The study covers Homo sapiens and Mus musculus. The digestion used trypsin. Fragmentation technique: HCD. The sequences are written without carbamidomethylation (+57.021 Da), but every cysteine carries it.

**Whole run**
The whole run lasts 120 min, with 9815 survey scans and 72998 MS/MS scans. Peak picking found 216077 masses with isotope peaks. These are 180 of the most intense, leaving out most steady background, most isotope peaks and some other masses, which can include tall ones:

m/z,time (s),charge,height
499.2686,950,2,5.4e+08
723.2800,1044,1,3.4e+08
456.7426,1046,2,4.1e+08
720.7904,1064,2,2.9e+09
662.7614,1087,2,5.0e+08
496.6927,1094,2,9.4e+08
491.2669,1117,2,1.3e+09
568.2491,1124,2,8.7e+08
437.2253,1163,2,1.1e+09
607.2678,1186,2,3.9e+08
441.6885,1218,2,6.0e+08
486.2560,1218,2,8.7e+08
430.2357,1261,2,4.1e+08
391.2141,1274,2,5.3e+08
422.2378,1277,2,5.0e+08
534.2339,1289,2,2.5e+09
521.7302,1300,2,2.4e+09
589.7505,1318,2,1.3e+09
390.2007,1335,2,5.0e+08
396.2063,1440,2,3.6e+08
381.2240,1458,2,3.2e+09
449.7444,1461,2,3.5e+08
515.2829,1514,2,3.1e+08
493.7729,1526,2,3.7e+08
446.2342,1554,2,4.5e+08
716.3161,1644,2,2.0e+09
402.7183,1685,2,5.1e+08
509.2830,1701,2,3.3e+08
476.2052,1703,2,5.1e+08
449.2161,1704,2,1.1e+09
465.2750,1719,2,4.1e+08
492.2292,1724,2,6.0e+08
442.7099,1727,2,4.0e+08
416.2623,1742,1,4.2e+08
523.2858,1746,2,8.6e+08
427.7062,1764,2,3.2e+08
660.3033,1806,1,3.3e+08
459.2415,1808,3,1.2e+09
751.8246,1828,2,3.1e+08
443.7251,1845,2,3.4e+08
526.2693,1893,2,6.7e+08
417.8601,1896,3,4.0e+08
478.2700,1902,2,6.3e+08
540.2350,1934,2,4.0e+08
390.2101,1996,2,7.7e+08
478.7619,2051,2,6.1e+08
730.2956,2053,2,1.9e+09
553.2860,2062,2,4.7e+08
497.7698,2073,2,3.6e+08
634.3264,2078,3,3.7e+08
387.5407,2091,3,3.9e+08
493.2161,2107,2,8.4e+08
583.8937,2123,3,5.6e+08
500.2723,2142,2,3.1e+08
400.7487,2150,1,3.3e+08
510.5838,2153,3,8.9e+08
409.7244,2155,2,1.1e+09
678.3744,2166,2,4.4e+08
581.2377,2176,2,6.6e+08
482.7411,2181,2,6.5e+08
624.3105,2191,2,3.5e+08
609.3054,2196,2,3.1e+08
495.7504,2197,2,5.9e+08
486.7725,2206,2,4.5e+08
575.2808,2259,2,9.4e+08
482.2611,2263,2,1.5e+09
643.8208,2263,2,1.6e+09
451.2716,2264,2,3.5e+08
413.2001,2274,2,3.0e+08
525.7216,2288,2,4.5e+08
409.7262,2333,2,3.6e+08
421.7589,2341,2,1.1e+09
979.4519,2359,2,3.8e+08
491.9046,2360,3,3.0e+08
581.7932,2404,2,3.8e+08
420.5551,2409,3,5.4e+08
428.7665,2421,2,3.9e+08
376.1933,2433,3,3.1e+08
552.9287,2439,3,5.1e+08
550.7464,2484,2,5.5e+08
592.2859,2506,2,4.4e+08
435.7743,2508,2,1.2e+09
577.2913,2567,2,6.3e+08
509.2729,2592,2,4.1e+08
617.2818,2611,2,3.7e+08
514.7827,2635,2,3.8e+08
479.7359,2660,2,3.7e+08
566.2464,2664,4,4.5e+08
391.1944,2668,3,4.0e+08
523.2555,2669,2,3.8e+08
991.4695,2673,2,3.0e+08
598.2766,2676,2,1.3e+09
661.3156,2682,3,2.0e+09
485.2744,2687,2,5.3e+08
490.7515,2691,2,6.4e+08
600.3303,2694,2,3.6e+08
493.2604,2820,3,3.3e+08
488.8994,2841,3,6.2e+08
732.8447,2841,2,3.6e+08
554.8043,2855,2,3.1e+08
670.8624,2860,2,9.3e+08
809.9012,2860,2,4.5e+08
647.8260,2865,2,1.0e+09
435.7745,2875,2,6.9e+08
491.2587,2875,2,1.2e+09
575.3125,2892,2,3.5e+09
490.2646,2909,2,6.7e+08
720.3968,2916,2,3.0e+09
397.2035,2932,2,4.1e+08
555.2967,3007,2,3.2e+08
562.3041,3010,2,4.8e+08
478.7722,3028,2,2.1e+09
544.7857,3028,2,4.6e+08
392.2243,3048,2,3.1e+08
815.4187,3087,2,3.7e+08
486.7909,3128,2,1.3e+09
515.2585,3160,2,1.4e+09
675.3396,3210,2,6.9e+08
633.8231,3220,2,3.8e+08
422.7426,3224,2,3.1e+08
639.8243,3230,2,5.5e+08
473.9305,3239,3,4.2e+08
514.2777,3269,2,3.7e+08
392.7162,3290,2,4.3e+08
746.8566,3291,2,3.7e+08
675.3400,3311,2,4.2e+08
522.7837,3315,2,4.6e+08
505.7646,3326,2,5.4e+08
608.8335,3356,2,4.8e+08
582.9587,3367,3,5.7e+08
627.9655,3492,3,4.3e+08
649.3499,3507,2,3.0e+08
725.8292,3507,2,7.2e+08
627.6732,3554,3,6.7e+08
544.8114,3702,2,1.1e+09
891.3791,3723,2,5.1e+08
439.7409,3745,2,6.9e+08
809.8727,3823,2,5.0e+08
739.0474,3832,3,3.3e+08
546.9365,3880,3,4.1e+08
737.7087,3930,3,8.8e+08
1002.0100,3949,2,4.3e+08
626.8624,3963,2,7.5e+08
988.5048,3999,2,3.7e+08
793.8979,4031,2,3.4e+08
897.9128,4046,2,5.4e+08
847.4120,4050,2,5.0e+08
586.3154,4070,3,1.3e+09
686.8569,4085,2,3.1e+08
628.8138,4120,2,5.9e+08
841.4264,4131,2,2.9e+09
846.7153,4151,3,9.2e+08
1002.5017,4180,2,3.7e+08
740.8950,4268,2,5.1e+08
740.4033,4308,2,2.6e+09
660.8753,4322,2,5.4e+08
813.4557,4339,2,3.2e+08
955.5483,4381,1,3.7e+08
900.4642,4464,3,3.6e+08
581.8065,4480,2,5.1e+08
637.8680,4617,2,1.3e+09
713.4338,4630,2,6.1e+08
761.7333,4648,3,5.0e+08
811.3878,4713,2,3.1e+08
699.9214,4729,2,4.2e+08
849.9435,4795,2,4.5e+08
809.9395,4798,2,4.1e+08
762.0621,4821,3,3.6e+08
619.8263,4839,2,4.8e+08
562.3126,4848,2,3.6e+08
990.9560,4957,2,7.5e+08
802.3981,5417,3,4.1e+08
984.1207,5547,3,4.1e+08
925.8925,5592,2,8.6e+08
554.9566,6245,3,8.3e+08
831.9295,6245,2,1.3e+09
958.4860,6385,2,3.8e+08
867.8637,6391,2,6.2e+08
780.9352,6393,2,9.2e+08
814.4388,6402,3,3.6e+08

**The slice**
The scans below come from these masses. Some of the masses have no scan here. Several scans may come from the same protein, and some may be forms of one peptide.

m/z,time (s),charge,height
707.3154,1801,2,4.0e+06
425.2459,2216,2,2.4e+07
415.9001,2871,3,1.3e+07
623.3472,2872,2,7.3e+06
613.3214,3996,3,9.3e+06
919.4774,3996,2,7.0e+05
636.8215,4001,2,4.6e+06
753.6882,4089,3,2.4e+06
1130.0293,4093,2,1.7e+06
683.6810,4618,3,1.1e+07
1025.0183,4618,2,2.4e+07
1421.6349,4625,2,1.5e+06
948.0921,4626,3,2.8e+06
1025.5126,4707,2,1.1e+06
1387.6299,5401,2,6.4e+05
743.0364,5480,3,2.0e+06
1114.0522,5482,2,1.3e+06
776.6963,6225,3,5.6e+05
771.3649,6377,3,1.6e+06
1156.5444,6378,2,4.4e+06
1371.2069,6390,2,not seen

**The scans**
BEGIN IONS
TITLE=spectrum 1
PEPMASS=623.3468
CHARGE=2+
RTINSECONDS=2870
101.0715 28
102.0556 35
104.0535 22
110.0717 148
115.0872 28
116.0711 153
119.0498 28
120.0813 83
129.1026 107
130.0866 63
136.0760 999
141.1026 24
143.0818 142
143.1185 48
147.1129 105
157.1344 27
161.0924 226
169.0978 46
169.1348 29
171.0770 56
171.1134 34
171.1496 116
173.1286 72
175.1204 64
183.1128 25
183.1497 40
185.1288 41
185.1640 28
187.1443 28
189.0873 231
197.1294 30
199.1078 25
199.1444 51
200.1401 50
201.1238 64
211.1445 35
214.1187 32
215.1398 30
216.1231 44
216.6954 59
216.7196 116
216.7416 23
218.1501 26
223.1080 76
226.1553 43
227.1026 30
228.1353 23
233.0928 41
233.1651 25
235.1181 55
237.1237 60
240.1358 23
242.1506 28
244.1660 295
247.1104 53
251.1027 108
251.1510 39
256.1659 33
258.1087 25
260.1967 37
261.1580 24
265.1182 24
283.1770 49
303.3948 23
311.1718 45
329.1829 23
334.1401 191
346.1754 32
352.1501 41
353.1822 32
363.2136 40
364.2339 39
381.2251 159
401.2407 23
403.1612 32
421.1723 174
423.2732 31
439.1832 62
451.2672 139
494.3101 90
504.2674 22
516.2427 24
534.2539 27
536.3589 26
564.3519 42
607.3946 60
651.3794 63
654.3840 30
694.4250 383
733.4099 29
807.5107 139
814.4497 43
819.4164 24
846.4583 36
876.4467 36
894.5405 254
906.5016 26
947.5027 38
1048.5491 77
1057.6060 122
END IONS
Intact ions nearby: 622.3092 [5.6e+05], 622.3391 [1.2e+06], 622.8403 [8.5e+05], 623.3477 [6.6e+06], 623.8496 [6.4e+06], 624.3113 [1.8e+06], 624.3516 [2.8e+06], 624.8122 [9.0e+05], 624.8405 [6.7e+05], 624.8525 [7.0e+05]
Matched peaks:
y1 +K: 147.11
y2 +P: 244.17
y3 +H: 381.23
y4 +I: 494.31
y5 +I: 607.39
y6 +S: 694.43
y7 +I: 807.51
y8 +S: 894.54
y9 +Y: 1057.61
b2 +ST: 189.09
b3 +Y: 352.15
b4 +S: 439.18
y1-H2O: 129.10
y1-NH3: 130.09
y2-H2O: 226.16
y3-H2O: 363.21
b2-H2O: 171.08
b3-H2O: 334.14
b4-H2O: 421.17
b5-H2O: 534.25
a2: 161.09
int(SI-CO): 173.13
int(SI-H2O): 183.11
int(SI): 201.12
int(YS-CO): 223.11
int(YS-H2O): 233.09
int(HP): 235.12
int(TY-CO): 237.12
int(TY-H2O): 247.11
int(YS): 251.10
int(IH): 251.15
int(TY): 265.12
int(IIH): 364.23
int(SISI): 401.24
int(SIIH): 451.27
immonium H: 110.07
immonium Y: 136.08
Sequence: STYSISIIHPK - high

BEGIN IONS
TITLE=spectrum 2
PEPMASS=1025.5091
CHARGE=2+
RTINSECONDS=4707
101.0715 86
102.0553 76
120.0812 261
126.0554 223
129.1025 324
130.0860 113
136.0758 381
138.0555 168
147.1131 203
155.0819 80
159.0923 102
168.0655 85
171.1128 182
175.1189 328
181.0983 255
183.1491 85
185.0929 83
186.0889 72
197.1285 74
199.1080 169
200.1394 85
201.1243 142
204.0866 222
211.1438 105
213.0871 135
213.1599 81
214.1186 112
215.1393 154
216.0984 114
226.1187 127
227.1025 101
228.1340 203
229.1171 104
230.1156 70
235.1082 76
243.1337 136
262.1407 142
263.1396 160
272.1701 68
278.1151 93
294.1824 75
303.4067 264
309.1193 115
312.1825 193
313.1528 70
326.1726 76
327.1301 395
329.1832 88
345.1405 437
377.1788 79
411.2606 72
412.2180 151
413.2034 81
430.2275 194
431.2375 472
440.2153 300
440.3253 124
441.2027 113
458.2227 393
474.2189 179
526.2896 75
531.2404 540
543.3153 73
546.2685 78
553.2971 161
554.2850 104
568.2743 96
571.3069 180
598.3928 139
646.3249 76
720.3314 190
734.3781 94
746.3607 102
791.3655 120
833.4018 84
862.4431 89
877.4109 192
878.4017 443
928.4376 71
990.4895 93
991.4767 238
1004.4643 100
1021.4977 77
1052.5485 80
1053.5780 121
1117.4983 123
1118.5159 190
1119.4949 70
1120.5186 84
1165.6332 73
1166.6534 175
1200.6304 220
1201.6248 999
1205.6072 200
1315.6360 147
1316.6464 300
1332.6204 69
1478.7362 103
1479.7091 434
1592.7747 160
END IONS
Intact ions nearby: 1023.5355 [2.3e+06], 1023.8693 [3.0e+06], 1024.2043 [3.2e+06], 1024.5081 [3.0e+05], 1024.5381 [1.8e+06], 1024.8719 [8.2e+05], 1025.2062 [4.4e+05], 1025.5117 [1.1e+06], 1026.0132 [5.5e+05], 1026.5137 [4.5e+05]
Matched peaks:
y1 +R: 175.12
y3 +QQ: 431.24
y4 +N(deam): 546.27
y6 +SS: 720.33
y7 +A: 791.37
y8 +S: 878.40
y9 +L: 991.48
y11 +PL: 1201.62
y12 +D: 1316.65
y13 +Y: 1479.71
y14 +L: 1592.77
b3 +ETN: 345.14
b4 +L: 458.22
b5 +L: 571.31
b6 +Y: 734.38
b2-H2O: 213.09
b3-H2O: 327.13
b4-H2O: 440.22
b4-NH3: 441.20
b5-H2O: 553.30
b5-NH3: 554.29
b8-H2O: 928.44
a1: 102.06
a4: 430.23
a5: 543.32
int(DPL): 326.17
int(TNL): 329.18
int(PLLS): 411.26
immonium Q: 101.07
immonium Y: 136.08
Sequence: ETNLLYDPLLSASSN(deam)QQR - high

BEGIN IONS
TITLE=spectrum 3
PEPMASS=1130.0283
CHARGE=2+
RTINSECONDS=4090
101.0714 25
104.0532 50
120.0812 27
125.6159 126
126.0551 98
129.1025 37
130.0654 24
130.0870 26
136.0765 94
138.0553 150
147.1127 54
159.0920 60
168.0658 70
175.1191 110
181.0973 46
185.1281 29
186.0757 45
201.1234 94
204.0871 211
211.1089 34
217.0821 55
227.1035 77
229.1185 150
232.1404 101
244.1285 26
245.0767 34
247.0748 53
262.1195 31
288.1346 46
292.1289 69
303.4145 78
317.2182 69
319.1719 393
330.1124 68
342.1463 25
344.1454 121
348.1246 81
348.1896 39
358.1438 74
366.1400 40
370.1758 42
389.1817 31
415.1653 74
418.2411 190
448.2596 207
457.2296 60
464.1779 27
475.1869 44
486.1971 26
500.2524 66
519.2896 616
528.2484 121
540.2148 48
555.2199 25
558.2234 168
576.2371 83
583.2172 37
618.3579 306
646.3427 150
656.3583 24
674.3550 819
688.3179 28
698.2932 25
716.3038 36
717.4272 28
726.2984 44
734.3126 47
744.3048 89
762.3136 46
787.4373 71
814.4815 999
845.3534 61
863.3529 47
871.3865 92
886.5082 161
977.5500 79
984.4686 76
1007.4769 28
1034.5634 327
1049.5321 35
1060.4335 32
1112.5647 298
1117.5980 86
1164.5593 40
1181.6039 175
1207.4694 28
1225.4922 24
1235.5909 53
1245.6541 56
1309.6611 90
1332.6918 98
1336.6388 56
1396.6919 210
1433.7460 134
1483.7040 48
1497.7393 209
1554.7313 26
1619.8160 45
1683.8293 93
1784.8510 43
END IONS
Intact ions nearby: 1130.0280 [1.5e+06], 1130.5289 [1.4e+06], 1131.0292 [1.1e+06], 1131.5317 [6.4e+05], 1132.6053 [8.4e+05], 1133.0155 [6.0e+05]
Matched peaks:
y1 +R: 175.12
y2 +G: 232.14
y3 +S: 319.17
y4 +V: 418.24
y5 +T: 519.29
y6 +V: 618.36
y7 +V: 717.43
y8 +P: 814.48
y9 +Y: 977.55
y10 +G: 1034.56
y11 +M(ox): 1181.60
y12 +Q: 1309.66
y13 +S: 1396.69
y14 +T: 1497.74
y15 +W: 1683.83
y16 +T: 1784.85
b2 +EV: 229.12
b4 +MD: 475.19
b5 +T: 576.24
b6 +W: 762.31
b10: 1225.49
y11-CH4SO: 1117.60
y12-CH4SO: 1245.65
y13-CH4SO: 1332.69
y14-CH4SO: 1433.75
y15-CH4SO: 1619.82
b2-H2O: 211.11
b3-H2O: 342.15
b5-H2O: 558.22
b6-H2O: 744.30
b7-H2O: 845.35
b9-H2O: 1060.43
b10-H2O: 1207.47
a2: 201.12
int(DT): 217.08
int(VSG): 244.13
int(MD): 247.07
int(TW): 288.13
int(MDT-H2O): 330.11
int(MDT): 348.12
int(TWT): 389.18
immonium Q: 101.07
immonium M: 104.05
immonium Y: 136.08
immonium W: 159.09
Sequence: EVMDTWTSQM(ox)GYPVVTVSGR - high
Further peaks fit a co-eluting peptide: ALYQTEAFTADFQQPTEATK, 2+, precursor 1130.54. Ions: y1 147.11, b2 185.13, b3 348.19, y6 646.34, y9 1049.53, y10 1164.56, y11 1235.59, y12 1336.64, y13 1483.70

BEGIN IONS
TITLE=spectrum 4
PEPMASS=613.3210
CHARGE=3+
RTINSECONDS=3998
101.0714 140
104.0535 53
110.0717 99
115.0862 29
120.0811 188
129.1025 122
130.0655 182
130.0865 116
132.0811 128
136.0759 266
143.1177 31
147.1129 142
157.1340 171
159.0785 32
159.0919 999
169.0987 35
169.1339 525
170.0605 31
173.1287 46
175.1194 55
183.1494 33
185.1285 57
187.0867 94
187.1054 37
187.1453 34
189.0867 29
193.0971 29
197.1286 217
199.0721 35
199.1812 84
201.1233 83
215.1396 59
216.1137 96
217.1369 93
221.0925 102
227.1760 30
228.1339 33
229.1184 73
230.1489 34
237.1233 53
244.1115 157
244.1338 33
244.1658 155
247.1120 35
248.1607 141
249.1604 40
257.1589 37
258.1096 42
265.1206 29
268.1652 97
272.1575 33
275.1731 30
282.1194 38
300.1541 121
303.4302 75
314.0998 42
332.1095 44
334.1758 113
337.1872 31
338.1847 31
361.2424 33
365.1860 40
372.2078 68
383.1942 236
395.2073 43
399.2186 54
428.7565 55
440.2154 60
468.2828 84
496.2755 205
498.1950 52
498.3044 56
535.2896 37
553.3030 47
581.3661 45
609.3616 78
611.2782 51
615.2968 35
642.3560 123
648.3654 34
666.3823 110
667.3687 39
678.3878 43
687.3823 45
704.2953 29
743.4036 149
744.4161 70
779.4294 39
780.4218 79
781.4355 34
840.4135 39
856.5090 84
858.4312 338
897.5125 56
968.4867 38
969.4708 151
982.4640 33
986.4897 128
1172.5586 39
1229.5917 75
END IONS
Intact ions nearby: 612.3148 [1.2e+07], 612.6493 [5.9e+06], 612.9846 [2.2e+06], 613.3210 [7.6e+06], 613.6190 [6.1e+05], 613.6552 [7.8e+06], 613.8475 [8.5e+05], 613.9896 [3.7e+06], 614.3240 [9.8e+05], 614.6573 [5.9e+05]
Matched peaks:
y1 +K: 147.11
y2 +T: 248.16
y3 +I: 361.24
y4 +H: 498.30
y6 +GS: 642.36
y7 +T: 743.40
y7++: 372.21
y8 +D: 858.43
y9 +Q: 986.49
y10 +W: 1172.56
y11 +G: 1229.59
y11++: 615.30
b2 +PV: 197.13
b3 +A: 268.17
b4 +D: 383.19
b5 +L: 496.28
b6 +L: 609.36
b7 +G: 666.38
y1-H2O: 129.10
y1-NH3: 130.09
y2-H2O: 230.15
y8-H2O: 840.41
y9-H2O: 968.49
y9-NH3: 969.47
b4-H2O: 365.19
b7-H2O: 648.37
a2: 169.13
a5: 468.28
a6: 581.37
int(IT-CO): 187.15
int(LL-CO): 199.18
int(DL-CO): 201.12
int(IT): 215.14
int(LL): 227.18
int(DL): 229.12
int(GSH): 282.12
int(ADL): 300.15
int(SHI): 338.18
immonium Q: 101.07
immonium H: 110.07
immonium W: 159.09
Sequence: PVADLLGWQDTGSHITK - high

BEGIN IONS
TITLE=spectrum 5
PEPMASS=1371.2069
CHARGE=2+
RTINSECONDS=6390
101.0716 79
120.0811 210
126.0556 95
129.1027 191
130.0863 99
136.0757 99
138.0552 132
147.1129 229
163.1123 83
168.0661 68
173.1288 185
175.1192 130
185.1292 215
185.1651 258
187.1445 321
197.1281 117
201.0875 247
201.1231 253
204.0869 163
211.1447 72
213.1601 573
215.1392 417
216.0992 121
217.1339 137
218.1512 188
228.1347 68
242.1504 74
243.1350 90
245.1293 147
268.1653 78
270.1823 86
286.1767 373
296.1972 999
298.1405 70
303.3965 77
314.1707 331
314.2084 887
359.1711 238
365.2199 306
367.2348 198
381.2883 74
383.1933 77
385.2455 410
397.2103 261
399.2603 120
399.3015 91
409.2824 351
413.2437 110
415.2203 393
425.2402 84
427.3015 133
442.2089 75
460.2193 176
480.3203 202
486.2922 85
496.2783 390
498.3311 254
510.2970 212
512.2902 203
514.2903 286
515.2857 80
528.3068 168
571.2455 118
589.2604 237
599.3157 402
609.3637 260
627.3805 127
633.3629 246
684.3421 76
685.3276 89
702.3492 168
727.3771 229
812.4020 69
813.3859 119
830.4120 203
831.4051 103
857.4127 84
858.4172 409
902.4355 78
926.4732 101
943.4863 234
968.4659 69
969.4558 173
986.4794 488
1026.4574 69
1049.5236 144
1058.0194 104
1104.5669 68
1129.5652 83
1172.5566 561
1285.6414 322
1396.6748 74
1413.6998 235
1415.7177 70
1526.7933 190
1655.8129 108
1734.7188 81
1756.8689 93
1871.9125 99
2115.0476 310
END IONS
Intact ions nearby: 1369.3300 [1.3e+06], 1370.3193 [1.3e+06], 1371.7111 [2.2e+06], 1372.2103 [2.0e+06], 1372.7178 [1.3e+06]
Matched peaks:
y1 +K: 147.11
y2 +A: 218.15
y3 +F: 365.22
y4 +F: 512.29
y5 +S: 599.32
y6 +Q: 727.38
y7 +M: 858.42
y8 +Q: 986.48
y9 +W: 1172.56
y10 +L: 1285.64
y11 +Q: 1413.70
y12 +L: 1526.79
y13 +E: 1655.81
y14 +T: 1756.87
y17 +PFN: 2115.05
y17++: 1058.02
b2 +IV: 213.16
b3 +T: 314.21
b5 +IA: 498.33
b6 +E: 627.38
y1-H2O: 129.10
y1-NH3: 130.09
y2-NH3: 201.12
y8-H2O: 968.47
y8-NH3: 969.46
y11-NH3: 1396.67
y17-NH3++: 1049.52
b3-H2O: 296.20
b4-H2O: 409.28
b5-H2O: 480.32
b6-H2O: 609.36
a2: 185.17
int(IA): 185.13
int(TI-CO): 187.14
int(TI-H2O): 197.13
int(AE): 201.09
int(TI): 215.14
int(NT): 216.10
int(PF-CO): 217.13
int(LQ): 242.15
int(EL): 243.14
int(PF): 245.13
int(TIA-H2O): 268.17
int(TIA): 286.18
int(AEP): 298.14
int(IAE): 314.17
int(PFN): 359.17
int(VTIA): 385.25
int(TIAE): 415.22
int(PFNT): 460.22
int(PFNTE): 589.26
int(PFNTEL): 702.35
immonium Q: 101.07
immonium F: 120.08
Sequence: IVTIAEPFNTELQLWQMQSFFAK - high

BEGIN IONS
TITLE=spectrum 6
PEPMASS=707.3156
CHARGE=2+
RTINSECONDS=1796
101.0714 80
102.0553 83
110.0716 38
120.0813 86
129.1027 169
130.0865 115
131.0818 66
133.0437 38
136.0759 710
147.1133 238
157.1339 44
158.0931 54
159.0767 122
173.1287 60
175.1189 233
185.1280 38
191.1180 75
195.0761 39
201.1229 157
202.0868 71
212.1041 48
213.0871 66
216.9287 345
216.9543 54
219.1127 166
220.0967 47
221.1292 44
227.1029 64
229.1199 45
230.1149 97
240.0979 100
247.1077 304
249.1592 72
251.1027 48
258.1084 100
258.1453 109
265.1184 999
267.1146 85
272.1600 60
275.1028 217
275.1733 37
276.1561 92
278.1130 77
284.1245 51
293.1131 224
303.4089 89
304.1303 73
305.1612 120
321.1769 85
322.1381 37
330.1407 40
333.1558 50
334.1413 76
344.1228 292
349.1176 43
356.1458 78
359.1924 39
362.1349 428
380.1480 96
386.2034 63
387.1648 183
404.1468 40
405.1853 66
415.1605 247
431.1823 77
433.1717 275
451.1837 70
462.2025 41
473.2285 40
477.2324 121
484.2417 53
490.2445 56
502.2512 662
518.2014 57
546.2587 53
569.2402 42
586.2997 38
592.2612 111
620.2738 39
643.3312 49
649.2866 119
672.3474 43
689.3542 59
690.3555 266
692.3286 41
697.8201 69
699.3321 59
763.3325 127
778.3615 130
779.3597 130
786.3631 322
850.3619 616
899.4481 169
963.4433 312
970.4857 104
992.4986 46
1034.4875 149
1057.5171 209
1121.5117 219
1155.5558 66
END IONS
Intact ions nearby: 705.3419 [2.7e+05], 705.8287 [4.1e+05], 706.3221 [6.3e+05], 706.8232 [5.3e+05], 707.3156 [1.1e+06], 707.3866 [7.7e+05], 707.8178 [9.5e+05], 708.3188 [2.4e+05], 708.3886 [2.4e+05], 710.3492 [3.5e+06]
Matched peaks:
y1 +K: 147.11
y2 +E: 276.16
y4 +PE: 502.25
y5 +M(ox): 649.29
y6 +N: 763.33
y7 +S: 850.36
y8 +L: 963.44
y9 +A: 1034.49
y10 +S: 1121.51
b2 +EY: 293.11
b3 +S: 380.15
b4 +A: 451.18
y1-H2O: 129.10
y1-NH3: 130.09
y2-H2O: 258.15
y4-H2O: 484.24
y6-CH4SO: 699.33
y7-CH4SO: 786.36
y8-CH4SO: 899.45
y9-CH4SO: 970.49
y10-CH4SO: 1057.52
b2-H2O: 275.10
b3-H2O: 362.13
b4-H2O: 433.17
b5-H2O: 546.26
a1: 102.06
a2: 265.12
int(SA-CO): 131.08
int(AL-CO): 157.13
int(SA): 159.08
int(LS-CO): 173.13
int(AL): 185.13
int(LS): 201.12
int(PE): 227.10
int(YS): 251.10
int(SAL): 272.16
int(YSA-H2O): 304.13
int(YSA): 322.14
int(SNM(ox)): 349.12
int(PEE): 356.15
int(SALS): 359.19
int(ALSN): 386.20
int(LSNM(ox)): 462.20
immonium Y: 136.08
Sequence: EYSALSNM(ox)PEEK - high

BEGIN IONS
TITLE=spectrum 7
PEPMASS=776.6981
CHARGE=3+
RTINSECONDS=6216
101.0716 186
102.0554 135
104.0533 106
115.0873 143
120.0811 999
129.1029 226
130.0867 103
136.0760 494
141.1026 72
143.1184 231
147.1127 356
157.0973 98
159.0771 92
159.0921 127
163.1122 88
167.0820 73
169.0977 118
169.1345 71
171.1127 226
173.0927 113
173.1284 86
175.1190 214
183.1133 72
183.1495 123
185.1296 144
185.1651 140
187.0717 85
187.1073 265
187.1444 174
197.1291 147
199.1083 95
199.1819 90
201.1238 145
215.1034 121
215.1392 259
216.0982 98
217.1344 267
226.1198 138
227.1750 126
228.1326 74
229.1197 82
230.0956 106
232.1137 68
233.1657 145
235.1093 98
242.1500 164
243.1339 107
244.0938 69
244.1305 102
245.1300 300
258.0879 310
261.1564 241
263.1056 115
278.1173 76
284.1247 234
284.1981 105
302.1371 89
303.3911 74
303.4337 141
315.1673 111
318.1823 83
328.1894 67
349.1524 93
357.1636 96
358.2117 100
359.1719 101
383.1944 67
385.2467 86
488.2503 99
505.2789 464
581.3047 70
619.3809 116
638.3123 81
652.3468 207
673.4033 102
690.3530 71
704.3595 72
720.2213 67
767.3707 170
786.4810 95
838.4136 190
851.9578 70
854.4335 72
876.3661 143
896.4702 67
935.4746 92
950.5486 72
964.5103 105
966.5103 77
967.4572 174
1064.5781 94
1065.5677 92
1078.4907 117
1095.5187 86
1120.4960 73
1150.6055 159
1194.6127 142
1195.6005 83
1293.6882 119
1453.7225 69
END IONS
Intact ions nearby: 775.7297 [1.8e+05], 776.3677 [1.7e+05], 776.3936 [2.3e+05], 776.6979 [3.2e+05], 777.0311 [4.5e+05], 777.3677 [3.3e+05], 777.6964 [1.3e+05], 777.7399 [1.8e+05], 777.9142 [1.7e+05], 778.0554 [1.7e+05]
Matched peaks:
y1 +K: 147.11
y2 +N: 261.16
y4 +PF: 505.28
y5 +F: 652.35
y6 +D: 767.37
y7 +A: 838.41
y8 +E: 967.46
y9 +Q: 1095.52
b7: 876.37
b9 +PF: 1120.50
y1-H2O: 129.10
y1-NH3: 130.09
y2-NH3: 244.13
y4-NH3: 488.25
y9-NH3: 1078.49
int(LPF): 358.21
int(PFN): 359.17
immonium Q: 101.07
immonium E: 102.06
immonium M: 104.05
immonium F: 120.08
immonium Y: 136.08
Sequence: TMM(ox)YYGLPFIQEADFPFNK - low or TM(ox)MYYGLPFIQEADFPFNK - very low
Too few site-determining ions to place the modification firmly.

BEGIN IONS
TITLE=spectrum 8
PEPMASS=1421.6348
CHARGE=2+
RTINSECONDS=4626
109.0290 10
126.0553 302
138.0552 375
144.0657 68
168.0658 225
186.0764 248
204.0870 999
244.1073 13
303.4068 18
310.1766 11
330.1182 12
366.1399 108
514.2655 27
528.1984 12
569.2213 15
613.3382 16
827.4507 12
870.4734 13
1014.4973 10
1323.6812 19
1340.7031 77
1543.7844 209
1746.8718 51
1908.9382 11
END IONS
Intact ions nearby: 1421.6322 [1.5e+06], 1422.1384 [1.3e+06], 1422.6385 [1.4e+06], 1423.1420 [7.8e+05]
Matched peaks:
y2 +YK: 310.18
y4 +GF: 514.27
y5 +V: 613.34
y8 +GSL: 870.47
b2 +GW: 244.11
b8: 827.45
b10-NH3: 1014.50
oxonium HexNAc fragment: 138.06
oxonium HexNAc fragment: 144.07
oxonium HexNAc-2H2O: 168.07
oxonium HexNAc-H2O: 186.08
oxonium HexNAc: 204.09
oxonium HexHexNAc: 366.14
oxonium Hex2HexNAc: 528.20
Y0: 1340.70
Y1: 1543.78
Y2: 1746.87
Y3: 1908.94
Sequence: GWLN(HexNAc5Hex3)GSLVGFYK - fairly high

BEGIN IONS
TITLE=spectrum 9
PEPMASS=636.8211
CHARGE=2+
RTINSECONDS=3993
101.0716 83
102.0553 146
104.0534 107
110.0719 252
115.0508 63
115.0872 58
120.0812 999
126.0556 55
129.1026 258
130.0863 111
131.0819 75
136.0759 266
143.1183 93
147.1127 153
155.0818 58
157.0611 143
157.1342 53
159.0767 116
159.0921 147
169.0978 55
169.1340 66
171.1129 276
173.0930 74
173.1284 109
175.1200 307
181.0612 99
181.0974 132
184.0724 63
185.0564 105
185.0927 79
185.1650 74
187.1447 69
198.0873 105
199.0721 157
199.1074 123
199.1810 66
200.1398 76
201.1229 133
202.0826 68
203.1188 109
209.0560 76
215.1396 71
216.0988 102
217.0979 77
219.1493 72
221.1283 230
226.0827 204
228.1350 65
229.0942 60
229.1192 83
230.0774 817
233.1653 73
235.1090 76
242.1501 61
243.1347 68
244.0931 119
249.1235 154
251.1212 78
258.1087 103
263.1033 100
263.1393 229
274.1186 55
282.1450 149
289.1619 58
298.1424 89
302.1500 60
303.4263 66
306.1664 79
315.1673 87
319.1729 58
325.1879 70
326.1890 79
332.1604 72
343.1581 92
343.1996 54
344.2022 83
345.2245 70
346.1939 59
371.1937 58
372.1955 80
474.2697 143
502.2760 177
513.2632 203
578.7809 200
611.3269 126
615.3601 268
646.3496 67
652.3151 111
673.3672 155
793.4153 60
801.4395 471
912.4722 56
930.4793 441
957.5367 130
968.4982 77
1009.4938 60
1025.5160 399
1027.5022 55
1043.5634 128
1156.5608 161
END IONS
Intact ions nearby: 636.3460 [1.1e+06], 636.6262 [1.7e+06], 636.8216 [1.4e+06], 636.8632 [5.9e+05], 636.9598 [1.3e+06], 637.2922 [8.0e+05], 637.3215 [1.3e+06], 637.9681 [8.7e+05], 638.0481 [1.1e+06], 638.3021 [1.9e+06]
Matched peaks:
y1 +R: 175.12
y2 +N: 289.16
y4 +NV: 502.28
y5 +L: 615.36
y6 +W: 801.44
y7 +E: 930.48
y8 +I: 1043.56
b2 +NN(deam): 230.08
b3 +I: 343.16
y7-H2O: 912.47
a2: 202.08
a3: 315.17
immonium E: 102.06
immonium W: 159.09
Sequence: NN(deam)IEWLNVNR - medium or N(deam)NIEWLNVNR - very low
Too few site-determining ions to place the modification firmly.

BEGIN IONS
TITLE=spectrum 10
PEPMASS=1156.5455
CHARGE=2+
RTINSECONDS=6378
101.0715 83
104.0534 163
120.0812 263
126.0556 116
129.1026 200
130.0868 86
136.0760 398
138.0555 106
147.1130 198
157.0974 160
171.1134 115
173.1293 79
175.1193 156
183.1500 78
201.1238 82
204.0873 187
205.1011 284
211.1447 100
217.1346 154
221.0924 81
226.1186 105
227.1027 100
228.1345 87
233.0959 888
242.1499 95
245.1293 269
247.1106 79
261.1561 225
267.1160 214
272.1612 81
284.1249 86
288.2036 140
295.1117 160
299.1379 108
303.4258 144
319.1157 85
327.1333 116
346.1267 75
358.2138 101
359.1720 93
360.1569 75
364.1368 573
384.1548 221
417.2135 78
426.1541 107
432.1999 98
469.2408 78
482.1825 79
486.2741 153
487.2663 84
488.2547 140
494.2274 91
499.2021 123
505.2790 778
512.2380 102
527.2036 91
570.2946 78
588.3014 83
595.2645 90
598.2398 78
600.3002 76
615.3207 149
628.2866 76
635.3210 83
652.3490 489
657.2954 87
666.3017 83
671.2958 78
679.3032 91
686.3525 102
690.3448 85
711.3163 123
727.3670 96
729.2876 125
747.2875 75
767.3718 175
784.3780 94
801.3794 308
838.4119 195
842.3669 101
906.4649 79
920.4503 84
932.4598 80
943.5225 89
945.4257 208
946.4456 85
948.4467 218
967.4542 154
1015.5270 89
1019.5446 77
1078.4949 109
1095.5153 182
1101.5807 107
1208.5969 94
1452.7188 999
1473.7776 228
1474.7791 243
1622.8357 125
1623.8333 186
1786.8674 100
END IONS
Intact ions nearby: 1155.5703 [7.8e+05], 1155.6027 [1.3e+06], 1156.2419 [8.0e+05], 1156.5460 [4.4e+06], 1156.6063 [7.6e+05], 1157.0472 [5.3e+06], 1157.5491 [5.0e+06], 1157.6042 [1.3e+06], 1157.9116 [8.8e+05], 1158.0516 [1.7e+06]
Matched peaks:
y1 +K: 147.11
y2 +N: 261.16
y4 +PF: 505.28
y5 +F: 652.35
y6 +D: 767.37
y7 +A: 838.41
y8 +E: 967.45
y9 +Q: 1095.52
y10 +I: 1208.60
y12 +PF: 1452.72
y14 +GL: 1622.84
b2 +TM: 233.10
b3 +M: 364.14
b4 +Y: 527.20
b6 +YG: 747.29
y1-H2O: 129.10
y1-NH3: 130.09
y4-H2O: 487.27
y4-NH3: 488.25
y5-NH3: 635.32
y9-NH3: 1078.49
b3-H2O: 346.13
b7-H2O: 842.37
a2: 205.10
a4: 499.20
int(GL): 171.11
int(LP-CO): 183.15
int(LP): 211.14
int(PF-CO): 217.13
int(YG): 221.09
int(IQ): 242.15
int(PF): 245.13
int(MY-CO): 267.12
int(MY): 295.11
int(YY-CO): 299.14
int(YY): 327.13
int(LPF): 358.21
int(PFN): 359.17
int(DFP): 360.16
int(YYG): 384.15
int(MMY): 426.15
int(PFIQ): 486.27
int(PFIQEA): 686.35
immonium Q: 101.07
immonium M: 104.05
immonium F: 120.08
immonium Y: 136.08
y14 isotope: 1623.83
Sequence: TMMYYGLPFIQEADFPFNK - high

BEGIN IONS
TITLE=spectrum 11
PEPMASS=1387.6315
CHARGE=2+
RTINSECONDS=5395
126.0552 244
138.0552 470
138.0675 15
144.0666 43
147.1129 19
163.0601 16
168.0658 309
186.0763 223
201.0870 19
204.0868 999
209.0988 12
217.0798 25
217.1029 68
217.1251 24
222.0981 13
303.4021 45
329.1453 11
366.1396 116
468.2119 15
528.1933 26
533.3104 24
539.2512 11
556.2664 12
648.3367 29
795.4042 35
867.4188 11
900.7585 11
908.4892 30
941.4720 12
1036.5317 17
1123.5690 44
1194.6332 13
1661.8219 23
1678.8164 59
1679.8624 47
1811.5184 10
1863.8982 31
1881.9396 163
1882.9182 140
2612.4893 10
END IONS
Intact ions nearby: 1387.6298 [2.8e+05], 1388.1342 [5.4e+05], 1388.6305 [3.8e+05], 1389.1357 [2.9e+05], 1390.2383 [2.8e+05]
Matched peaks: nothing assigned
Sequence: no reliable match

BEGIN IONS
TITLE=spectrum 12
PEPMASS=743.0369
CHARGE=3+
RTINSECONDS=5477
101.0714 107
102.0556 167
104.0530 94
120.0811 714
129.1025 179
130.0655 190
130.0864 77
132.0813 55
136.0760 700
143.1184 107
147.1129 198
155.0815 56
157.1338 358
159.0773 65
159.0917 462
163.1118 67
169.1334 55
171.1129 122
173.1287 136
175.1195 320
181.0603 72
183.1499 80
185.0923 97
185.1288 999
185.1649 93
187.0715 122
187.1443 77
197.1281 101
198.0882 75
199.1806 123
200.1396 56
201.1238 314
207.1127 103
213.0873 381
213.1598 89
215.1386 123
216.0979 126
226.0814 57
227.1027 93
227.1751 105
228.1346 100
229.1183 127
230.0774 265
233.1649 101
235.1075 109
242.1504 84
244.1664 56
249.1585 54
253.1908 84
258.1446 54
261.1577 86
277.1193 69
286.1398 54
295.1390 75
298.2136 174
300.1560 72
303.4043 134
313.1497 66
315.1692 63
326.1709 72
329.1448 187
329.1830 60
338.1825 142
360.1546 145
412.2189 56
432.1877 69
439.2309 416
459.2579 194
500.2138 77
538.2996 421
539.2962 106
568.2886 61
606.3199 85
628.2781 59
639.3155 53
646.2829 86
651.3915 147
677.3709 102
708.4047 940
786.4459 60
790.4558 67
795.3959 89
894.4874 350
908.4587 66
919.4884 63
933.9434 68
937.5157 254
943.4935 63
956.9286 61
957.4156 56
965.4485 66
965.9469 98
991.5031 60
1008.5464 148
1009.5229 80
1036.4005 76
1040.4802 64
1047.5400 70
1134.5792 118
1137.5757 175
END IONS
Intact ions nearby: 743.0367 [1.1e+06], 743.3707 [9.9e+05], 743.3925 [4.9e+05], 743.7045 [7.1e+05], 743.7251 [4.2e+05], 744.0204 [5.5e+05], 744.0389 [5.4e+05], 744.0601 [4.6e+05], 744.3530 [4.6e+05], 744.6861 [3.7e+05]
Matched peaks:
y1 +R: 175.12
y2 +Y: 338.18
y3 +T: 439.23
y4 +V: 538.30
y5 +L: 651.39
y6 +G: 708.40
y7 +W: 894.49
y9 +EN: 1137.58
y17++: 965.45
b2 +IA: 185.13
b3 +I: 298.21
b10: 943.49
y8-NH3: 991.50
y17-NH3++: 956.93
a2: 157.13
int(GL-CO): 143.12
int(GT): 159.08
int(GL): 171.11
int(VT-CO): 173.13
int(PD-CO): 185.09
int(LV-CO): 185.16
int(GTG-H2O): 198.09
int(VT): 201.12
int(PD): 213.09
int(LV): 213.16
int(GTG): 216.10
int(IPD): 326.17
int(PDF): 360.15
immonium E: 102.06
immonium M: 104.05
immonium F: 120.08
immonium Y: 136.08
immonium W: 159.09
y17++ isotope: 965.95
Sequence: IAIPDFGTGAM(ox)ENWGLVTYR - high

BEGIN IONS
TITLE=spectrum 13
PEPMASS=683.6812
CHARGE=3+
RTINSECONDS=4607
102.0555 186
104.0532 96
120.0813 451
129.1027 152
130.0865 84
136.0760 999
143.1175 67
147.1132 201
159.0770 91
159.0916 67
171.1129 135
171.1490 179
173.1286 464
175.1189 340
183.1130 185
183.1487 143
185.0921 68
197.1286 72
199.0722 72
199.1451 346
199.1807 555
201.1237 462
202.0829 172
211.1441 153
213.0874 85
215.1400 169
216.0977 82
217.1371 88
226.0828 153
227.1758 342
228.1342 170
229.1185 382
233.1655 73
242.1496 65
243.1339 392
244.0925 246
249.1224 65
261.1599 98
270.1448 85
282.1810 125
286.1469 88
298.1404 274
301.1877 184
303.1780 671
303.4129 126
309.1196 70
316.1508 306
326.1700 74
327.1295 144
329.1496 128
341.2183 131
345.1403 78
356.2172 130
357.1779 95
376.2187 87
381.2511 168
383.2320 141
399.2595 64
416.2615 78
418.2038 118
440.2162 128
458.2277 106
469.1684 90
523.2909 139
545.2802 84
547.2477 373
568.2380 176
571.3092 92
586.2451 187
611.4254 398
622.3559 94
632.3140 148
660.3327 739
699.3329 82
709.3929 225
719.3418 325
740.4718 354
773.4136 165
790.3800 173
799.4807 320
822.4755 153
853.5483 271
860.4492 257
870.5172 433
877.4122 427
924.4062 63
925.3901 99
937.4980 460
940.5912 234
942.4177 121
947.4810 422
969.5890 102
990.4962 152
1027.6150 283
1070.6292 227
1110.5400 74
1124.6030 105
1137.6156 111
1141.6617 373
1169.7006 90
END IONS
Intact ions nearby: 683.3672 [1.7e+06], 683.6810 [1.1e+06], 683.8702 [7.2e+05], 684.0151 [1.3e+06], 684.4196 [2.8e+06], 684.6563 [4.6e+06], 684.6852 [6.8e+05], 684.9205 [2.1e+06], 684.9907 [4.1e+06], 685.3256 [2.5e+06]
Compared with scan 2, this peptide measures about 0.98 Da lighter. Recurring here: that scan's b3, b4, b5 and y1. Shifted by that mass: scan 2's y4 to 545.28, y6 to 719.34, y7 to 790.38, y8 to 877.41, y9 to 990.50.
Matched peaks:
y1 +R: 175.12
y2 +Q: 303.18
y4 +NQ: 545.28
y5 +S: 632.31
y6 +S: 719.34
y7 +A: 790.38
y8 +S: 877.41
y9 +L: 990.50
b3 +ETN: 345.14
b4 +L: 458.23
b5 +L: 571.31
b2-H2O: 213.09
b3-H2O: 327.13
b4-H2O: 440.22
a1: 102.06
int(DPL): 326.17
int(NLL): 341.22
immonium Y: 136.08
Sequence: ETNLLYDPLLSASSNQQR - high
Further peaks fit a co-eluting peptide: ENENVINEYSSILEDQR, 3+, precursor 684.66. Ions: b2 244.09, y3 418.20, y4 547.25, b5 586.25, y5 660.33, b6 699.33, y6 773.41, y7 860.45, b8 942.42, y8 947.48, y9 1110.54

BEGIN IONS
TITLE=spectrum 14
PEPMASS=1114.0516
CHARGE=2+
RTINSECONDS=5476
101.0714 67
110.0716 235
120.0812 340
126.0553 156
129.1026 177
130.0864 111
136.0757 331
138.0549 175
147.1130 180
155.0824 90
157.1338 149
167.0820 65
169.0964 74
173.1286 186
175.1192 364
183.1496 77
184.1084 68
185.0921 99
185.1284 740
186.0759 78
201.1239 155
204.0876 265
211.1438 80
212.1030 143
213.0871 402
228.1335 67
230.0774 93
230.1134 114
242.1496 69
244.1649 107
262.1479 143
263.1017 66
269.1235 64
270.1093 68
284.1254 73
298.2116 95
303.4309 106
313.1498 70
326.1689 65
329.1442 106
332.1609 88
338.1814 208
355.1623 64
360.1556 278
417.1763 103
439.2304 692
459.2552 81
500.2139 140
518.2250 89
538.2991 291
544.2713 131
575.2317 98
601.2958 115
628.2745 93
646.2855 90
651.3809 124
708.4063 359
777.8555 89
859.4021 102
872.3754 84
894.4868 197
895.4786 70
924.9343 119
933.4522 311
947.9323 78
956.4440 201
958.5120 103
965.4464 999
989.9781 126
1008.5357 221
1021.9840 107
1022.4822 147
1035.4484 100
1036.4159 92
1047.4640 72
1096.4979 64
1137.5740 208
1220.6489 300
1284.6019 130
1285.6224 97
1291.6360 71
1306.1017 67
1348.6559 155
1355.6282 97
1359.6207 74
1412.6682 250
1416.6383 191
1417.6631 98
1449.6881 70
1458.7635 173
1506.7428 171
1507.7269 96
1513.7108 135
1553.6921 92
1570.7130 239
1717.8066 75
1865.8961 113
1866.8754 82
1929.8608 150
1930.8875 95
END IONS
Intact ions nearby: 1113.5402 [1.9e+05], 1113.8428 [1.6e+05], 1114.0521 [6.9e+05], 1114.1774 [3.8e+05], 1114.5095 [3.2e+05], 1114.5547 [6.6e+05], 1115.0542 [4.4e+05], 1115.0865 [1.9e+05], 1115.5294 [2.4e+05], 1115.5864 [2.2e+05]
The same neutral mass as scan 12, at another charge and at about the same time. Shared peaks include scan 12's y2, y3, y4, y5, y6, y7, y9 and y17++.
Matched peaks:
y1 +R: 175.12
y2 +Y: 338.18
y3 +T: 439.23
y4 +V: 538.30
y5 +L: 651.38
y6 +G: 708.41
y7 +W: 894.49
y8 +N: 1008.54
y9 +E: 1137.57
y10 +M(ox): 1284.60
y11 +A: 1355.63
y12 +G: 1412.67
y13 +T: 1513.71
y14 +G: 1570.71
y15 +F: 1717.81
y15++: 859.40
y17 +PD: 1929.86
y17++: 965.45
y18++ +I: 1021.98
b2 +IA: 185.13
b3 +I: 298.21
y11-CH4SO: 1291.64
y12-CH4SO: 1348.66
y14-CH4SO: 1506.74
y14-NH3: 1553.69
y17-H2O++: 956.44
a2: 157.13
int(VT-CO): 173.13
int(IP-CO): 183.15
int(PD-CO): 185.09
int(VT): 201.12
int(IP): 211.14
int(TGA-H2O): 212.10
int(PD): 213.09
int(TGA): 230.11
int(DF): 263.10
int(IPD): 326.17
int(PDF): 360.16
int(PDFG): 417.18
int(PDFGT): 518.23
immonium F: 120.08
immonium Y: 136.08
y18++ isotope: 1022.48
Sequence: IAIPDFGTGAM(ox)ENWGLVTYR - high

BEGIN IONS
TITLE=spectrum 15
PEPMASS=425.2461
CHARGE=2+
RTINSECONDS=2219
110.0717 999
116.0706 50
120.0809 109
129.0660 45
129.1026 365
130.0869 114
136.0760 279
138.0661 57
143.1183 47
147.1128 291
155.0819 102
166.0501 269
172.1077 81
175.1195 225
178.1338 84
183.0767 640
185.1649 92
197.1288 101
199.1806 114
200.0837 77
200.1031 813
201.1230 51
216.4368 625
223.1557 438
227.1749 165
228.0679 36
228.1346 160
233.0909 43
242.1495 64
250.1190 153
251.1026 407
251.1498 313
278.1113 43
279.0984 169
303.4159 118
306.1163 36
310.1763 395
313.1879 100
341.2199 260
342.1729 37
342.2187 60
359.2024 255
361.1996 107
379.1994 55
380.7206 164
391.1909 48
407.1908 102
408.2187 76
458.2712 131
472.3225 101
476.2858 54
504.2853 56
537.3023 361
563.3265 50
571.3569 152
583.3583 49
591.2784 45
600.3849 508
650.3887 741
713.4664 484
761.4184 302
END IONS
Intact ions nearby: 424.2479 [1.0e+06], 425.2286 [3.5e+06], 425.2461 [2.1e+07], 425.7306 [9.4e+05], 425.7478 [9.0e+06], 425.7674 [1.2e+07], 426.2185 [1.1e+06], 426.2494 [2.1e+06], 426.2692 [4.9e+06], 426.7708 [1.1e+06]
Matched peaks:
y1 +K: 147.11
y2 +Y: 310.18
y4 +LN: 537.30
y5 +L: 650.39
b2 +AQ: 200.10
b3 +L: 313.19
y1-H2O: 129.10
y1-NH3: 130.09
y3-NH3: 407.19
y6-NH3: 761.42
b2-NH3: 183.08
a2: 172.11
int(LLN): 341.22
int(LLNY): 504.29
immonium Y: 136.08
Sequence: AQLLNYK - very low

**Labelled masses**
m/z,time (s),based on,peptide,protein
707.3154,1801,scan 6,EYSALSNM(ox)PEEK,Enpep
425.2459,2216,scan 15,AQLLNYK (only a guess),"Enpep, if the peptide is right"
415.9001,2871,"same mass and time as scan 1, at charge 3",STYSISIIHPK,Enpep
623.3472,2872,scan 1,STYSISIIHPK,Enpep
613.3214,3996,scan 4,PVADLLGWQDTGSHITK,Enpep
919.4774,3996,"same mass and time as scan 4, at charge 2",PVADLLGWQDTGSHITK,Enpep
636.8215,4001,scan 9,NN(deam)IEWLNVNR (site uncertain),Enpep
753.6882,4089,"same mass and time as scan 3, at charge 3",EVMDTWTSQM(ox)GYPVVTVSGR,Enpep
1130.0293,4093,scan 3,EVMDTWTSQM(ox)GYPVVTVSGR,Enpep
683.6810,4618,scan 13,ETNLLYDPLLSASSNQQR,Enpep
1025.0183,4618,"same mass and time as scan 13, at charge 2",ETNLLYDPLLSASSNQQR,Enpep
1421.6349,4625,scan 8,GWLN(HexNAc5Hex3)GSLVGFYK,Enpep
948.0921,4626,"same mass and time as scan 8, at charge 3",GWLN(HexNAc5Hex3)GSLVGFYK,Enpep
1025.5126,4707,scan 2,ETNLLYDPLLSASSN(deam)QQR,Enpep
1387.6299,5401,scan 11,not assigned,-
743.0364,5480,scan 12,IAIPDFGTGAM(ox)ENWGLVTYR,Enpep
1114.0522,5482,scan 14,IAIPDFGTGAM(ox)ENWGLVTYR,Enpep
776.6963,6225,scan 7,TMM(ox)YYGLPFIQEADFPFNK (site uncertain),Slc3a1
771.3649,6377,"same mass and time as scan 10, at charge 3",TMMYYGLPFIQEADFPFNK,Slc3a1
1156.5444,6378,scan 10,TMMYYGLPFIQEADFPFNK,Slc3a1
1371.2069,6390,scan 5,IVTIAEPFNTELQLWQMQSFFAK,Enpep

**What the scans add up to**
- Scans 1, 2, 3, 4, 5, 6, 8, 9, 12, 13 and 14: 9 peptides of Glutamyl aminopeptidase (Enpep, P16406, Mus musculus). These scans cover residues 186-197, 233-255, 341-378, 525-544, 717-733, 883-905 and 925-934 of its 945 residues. Scan 15 may belong here too.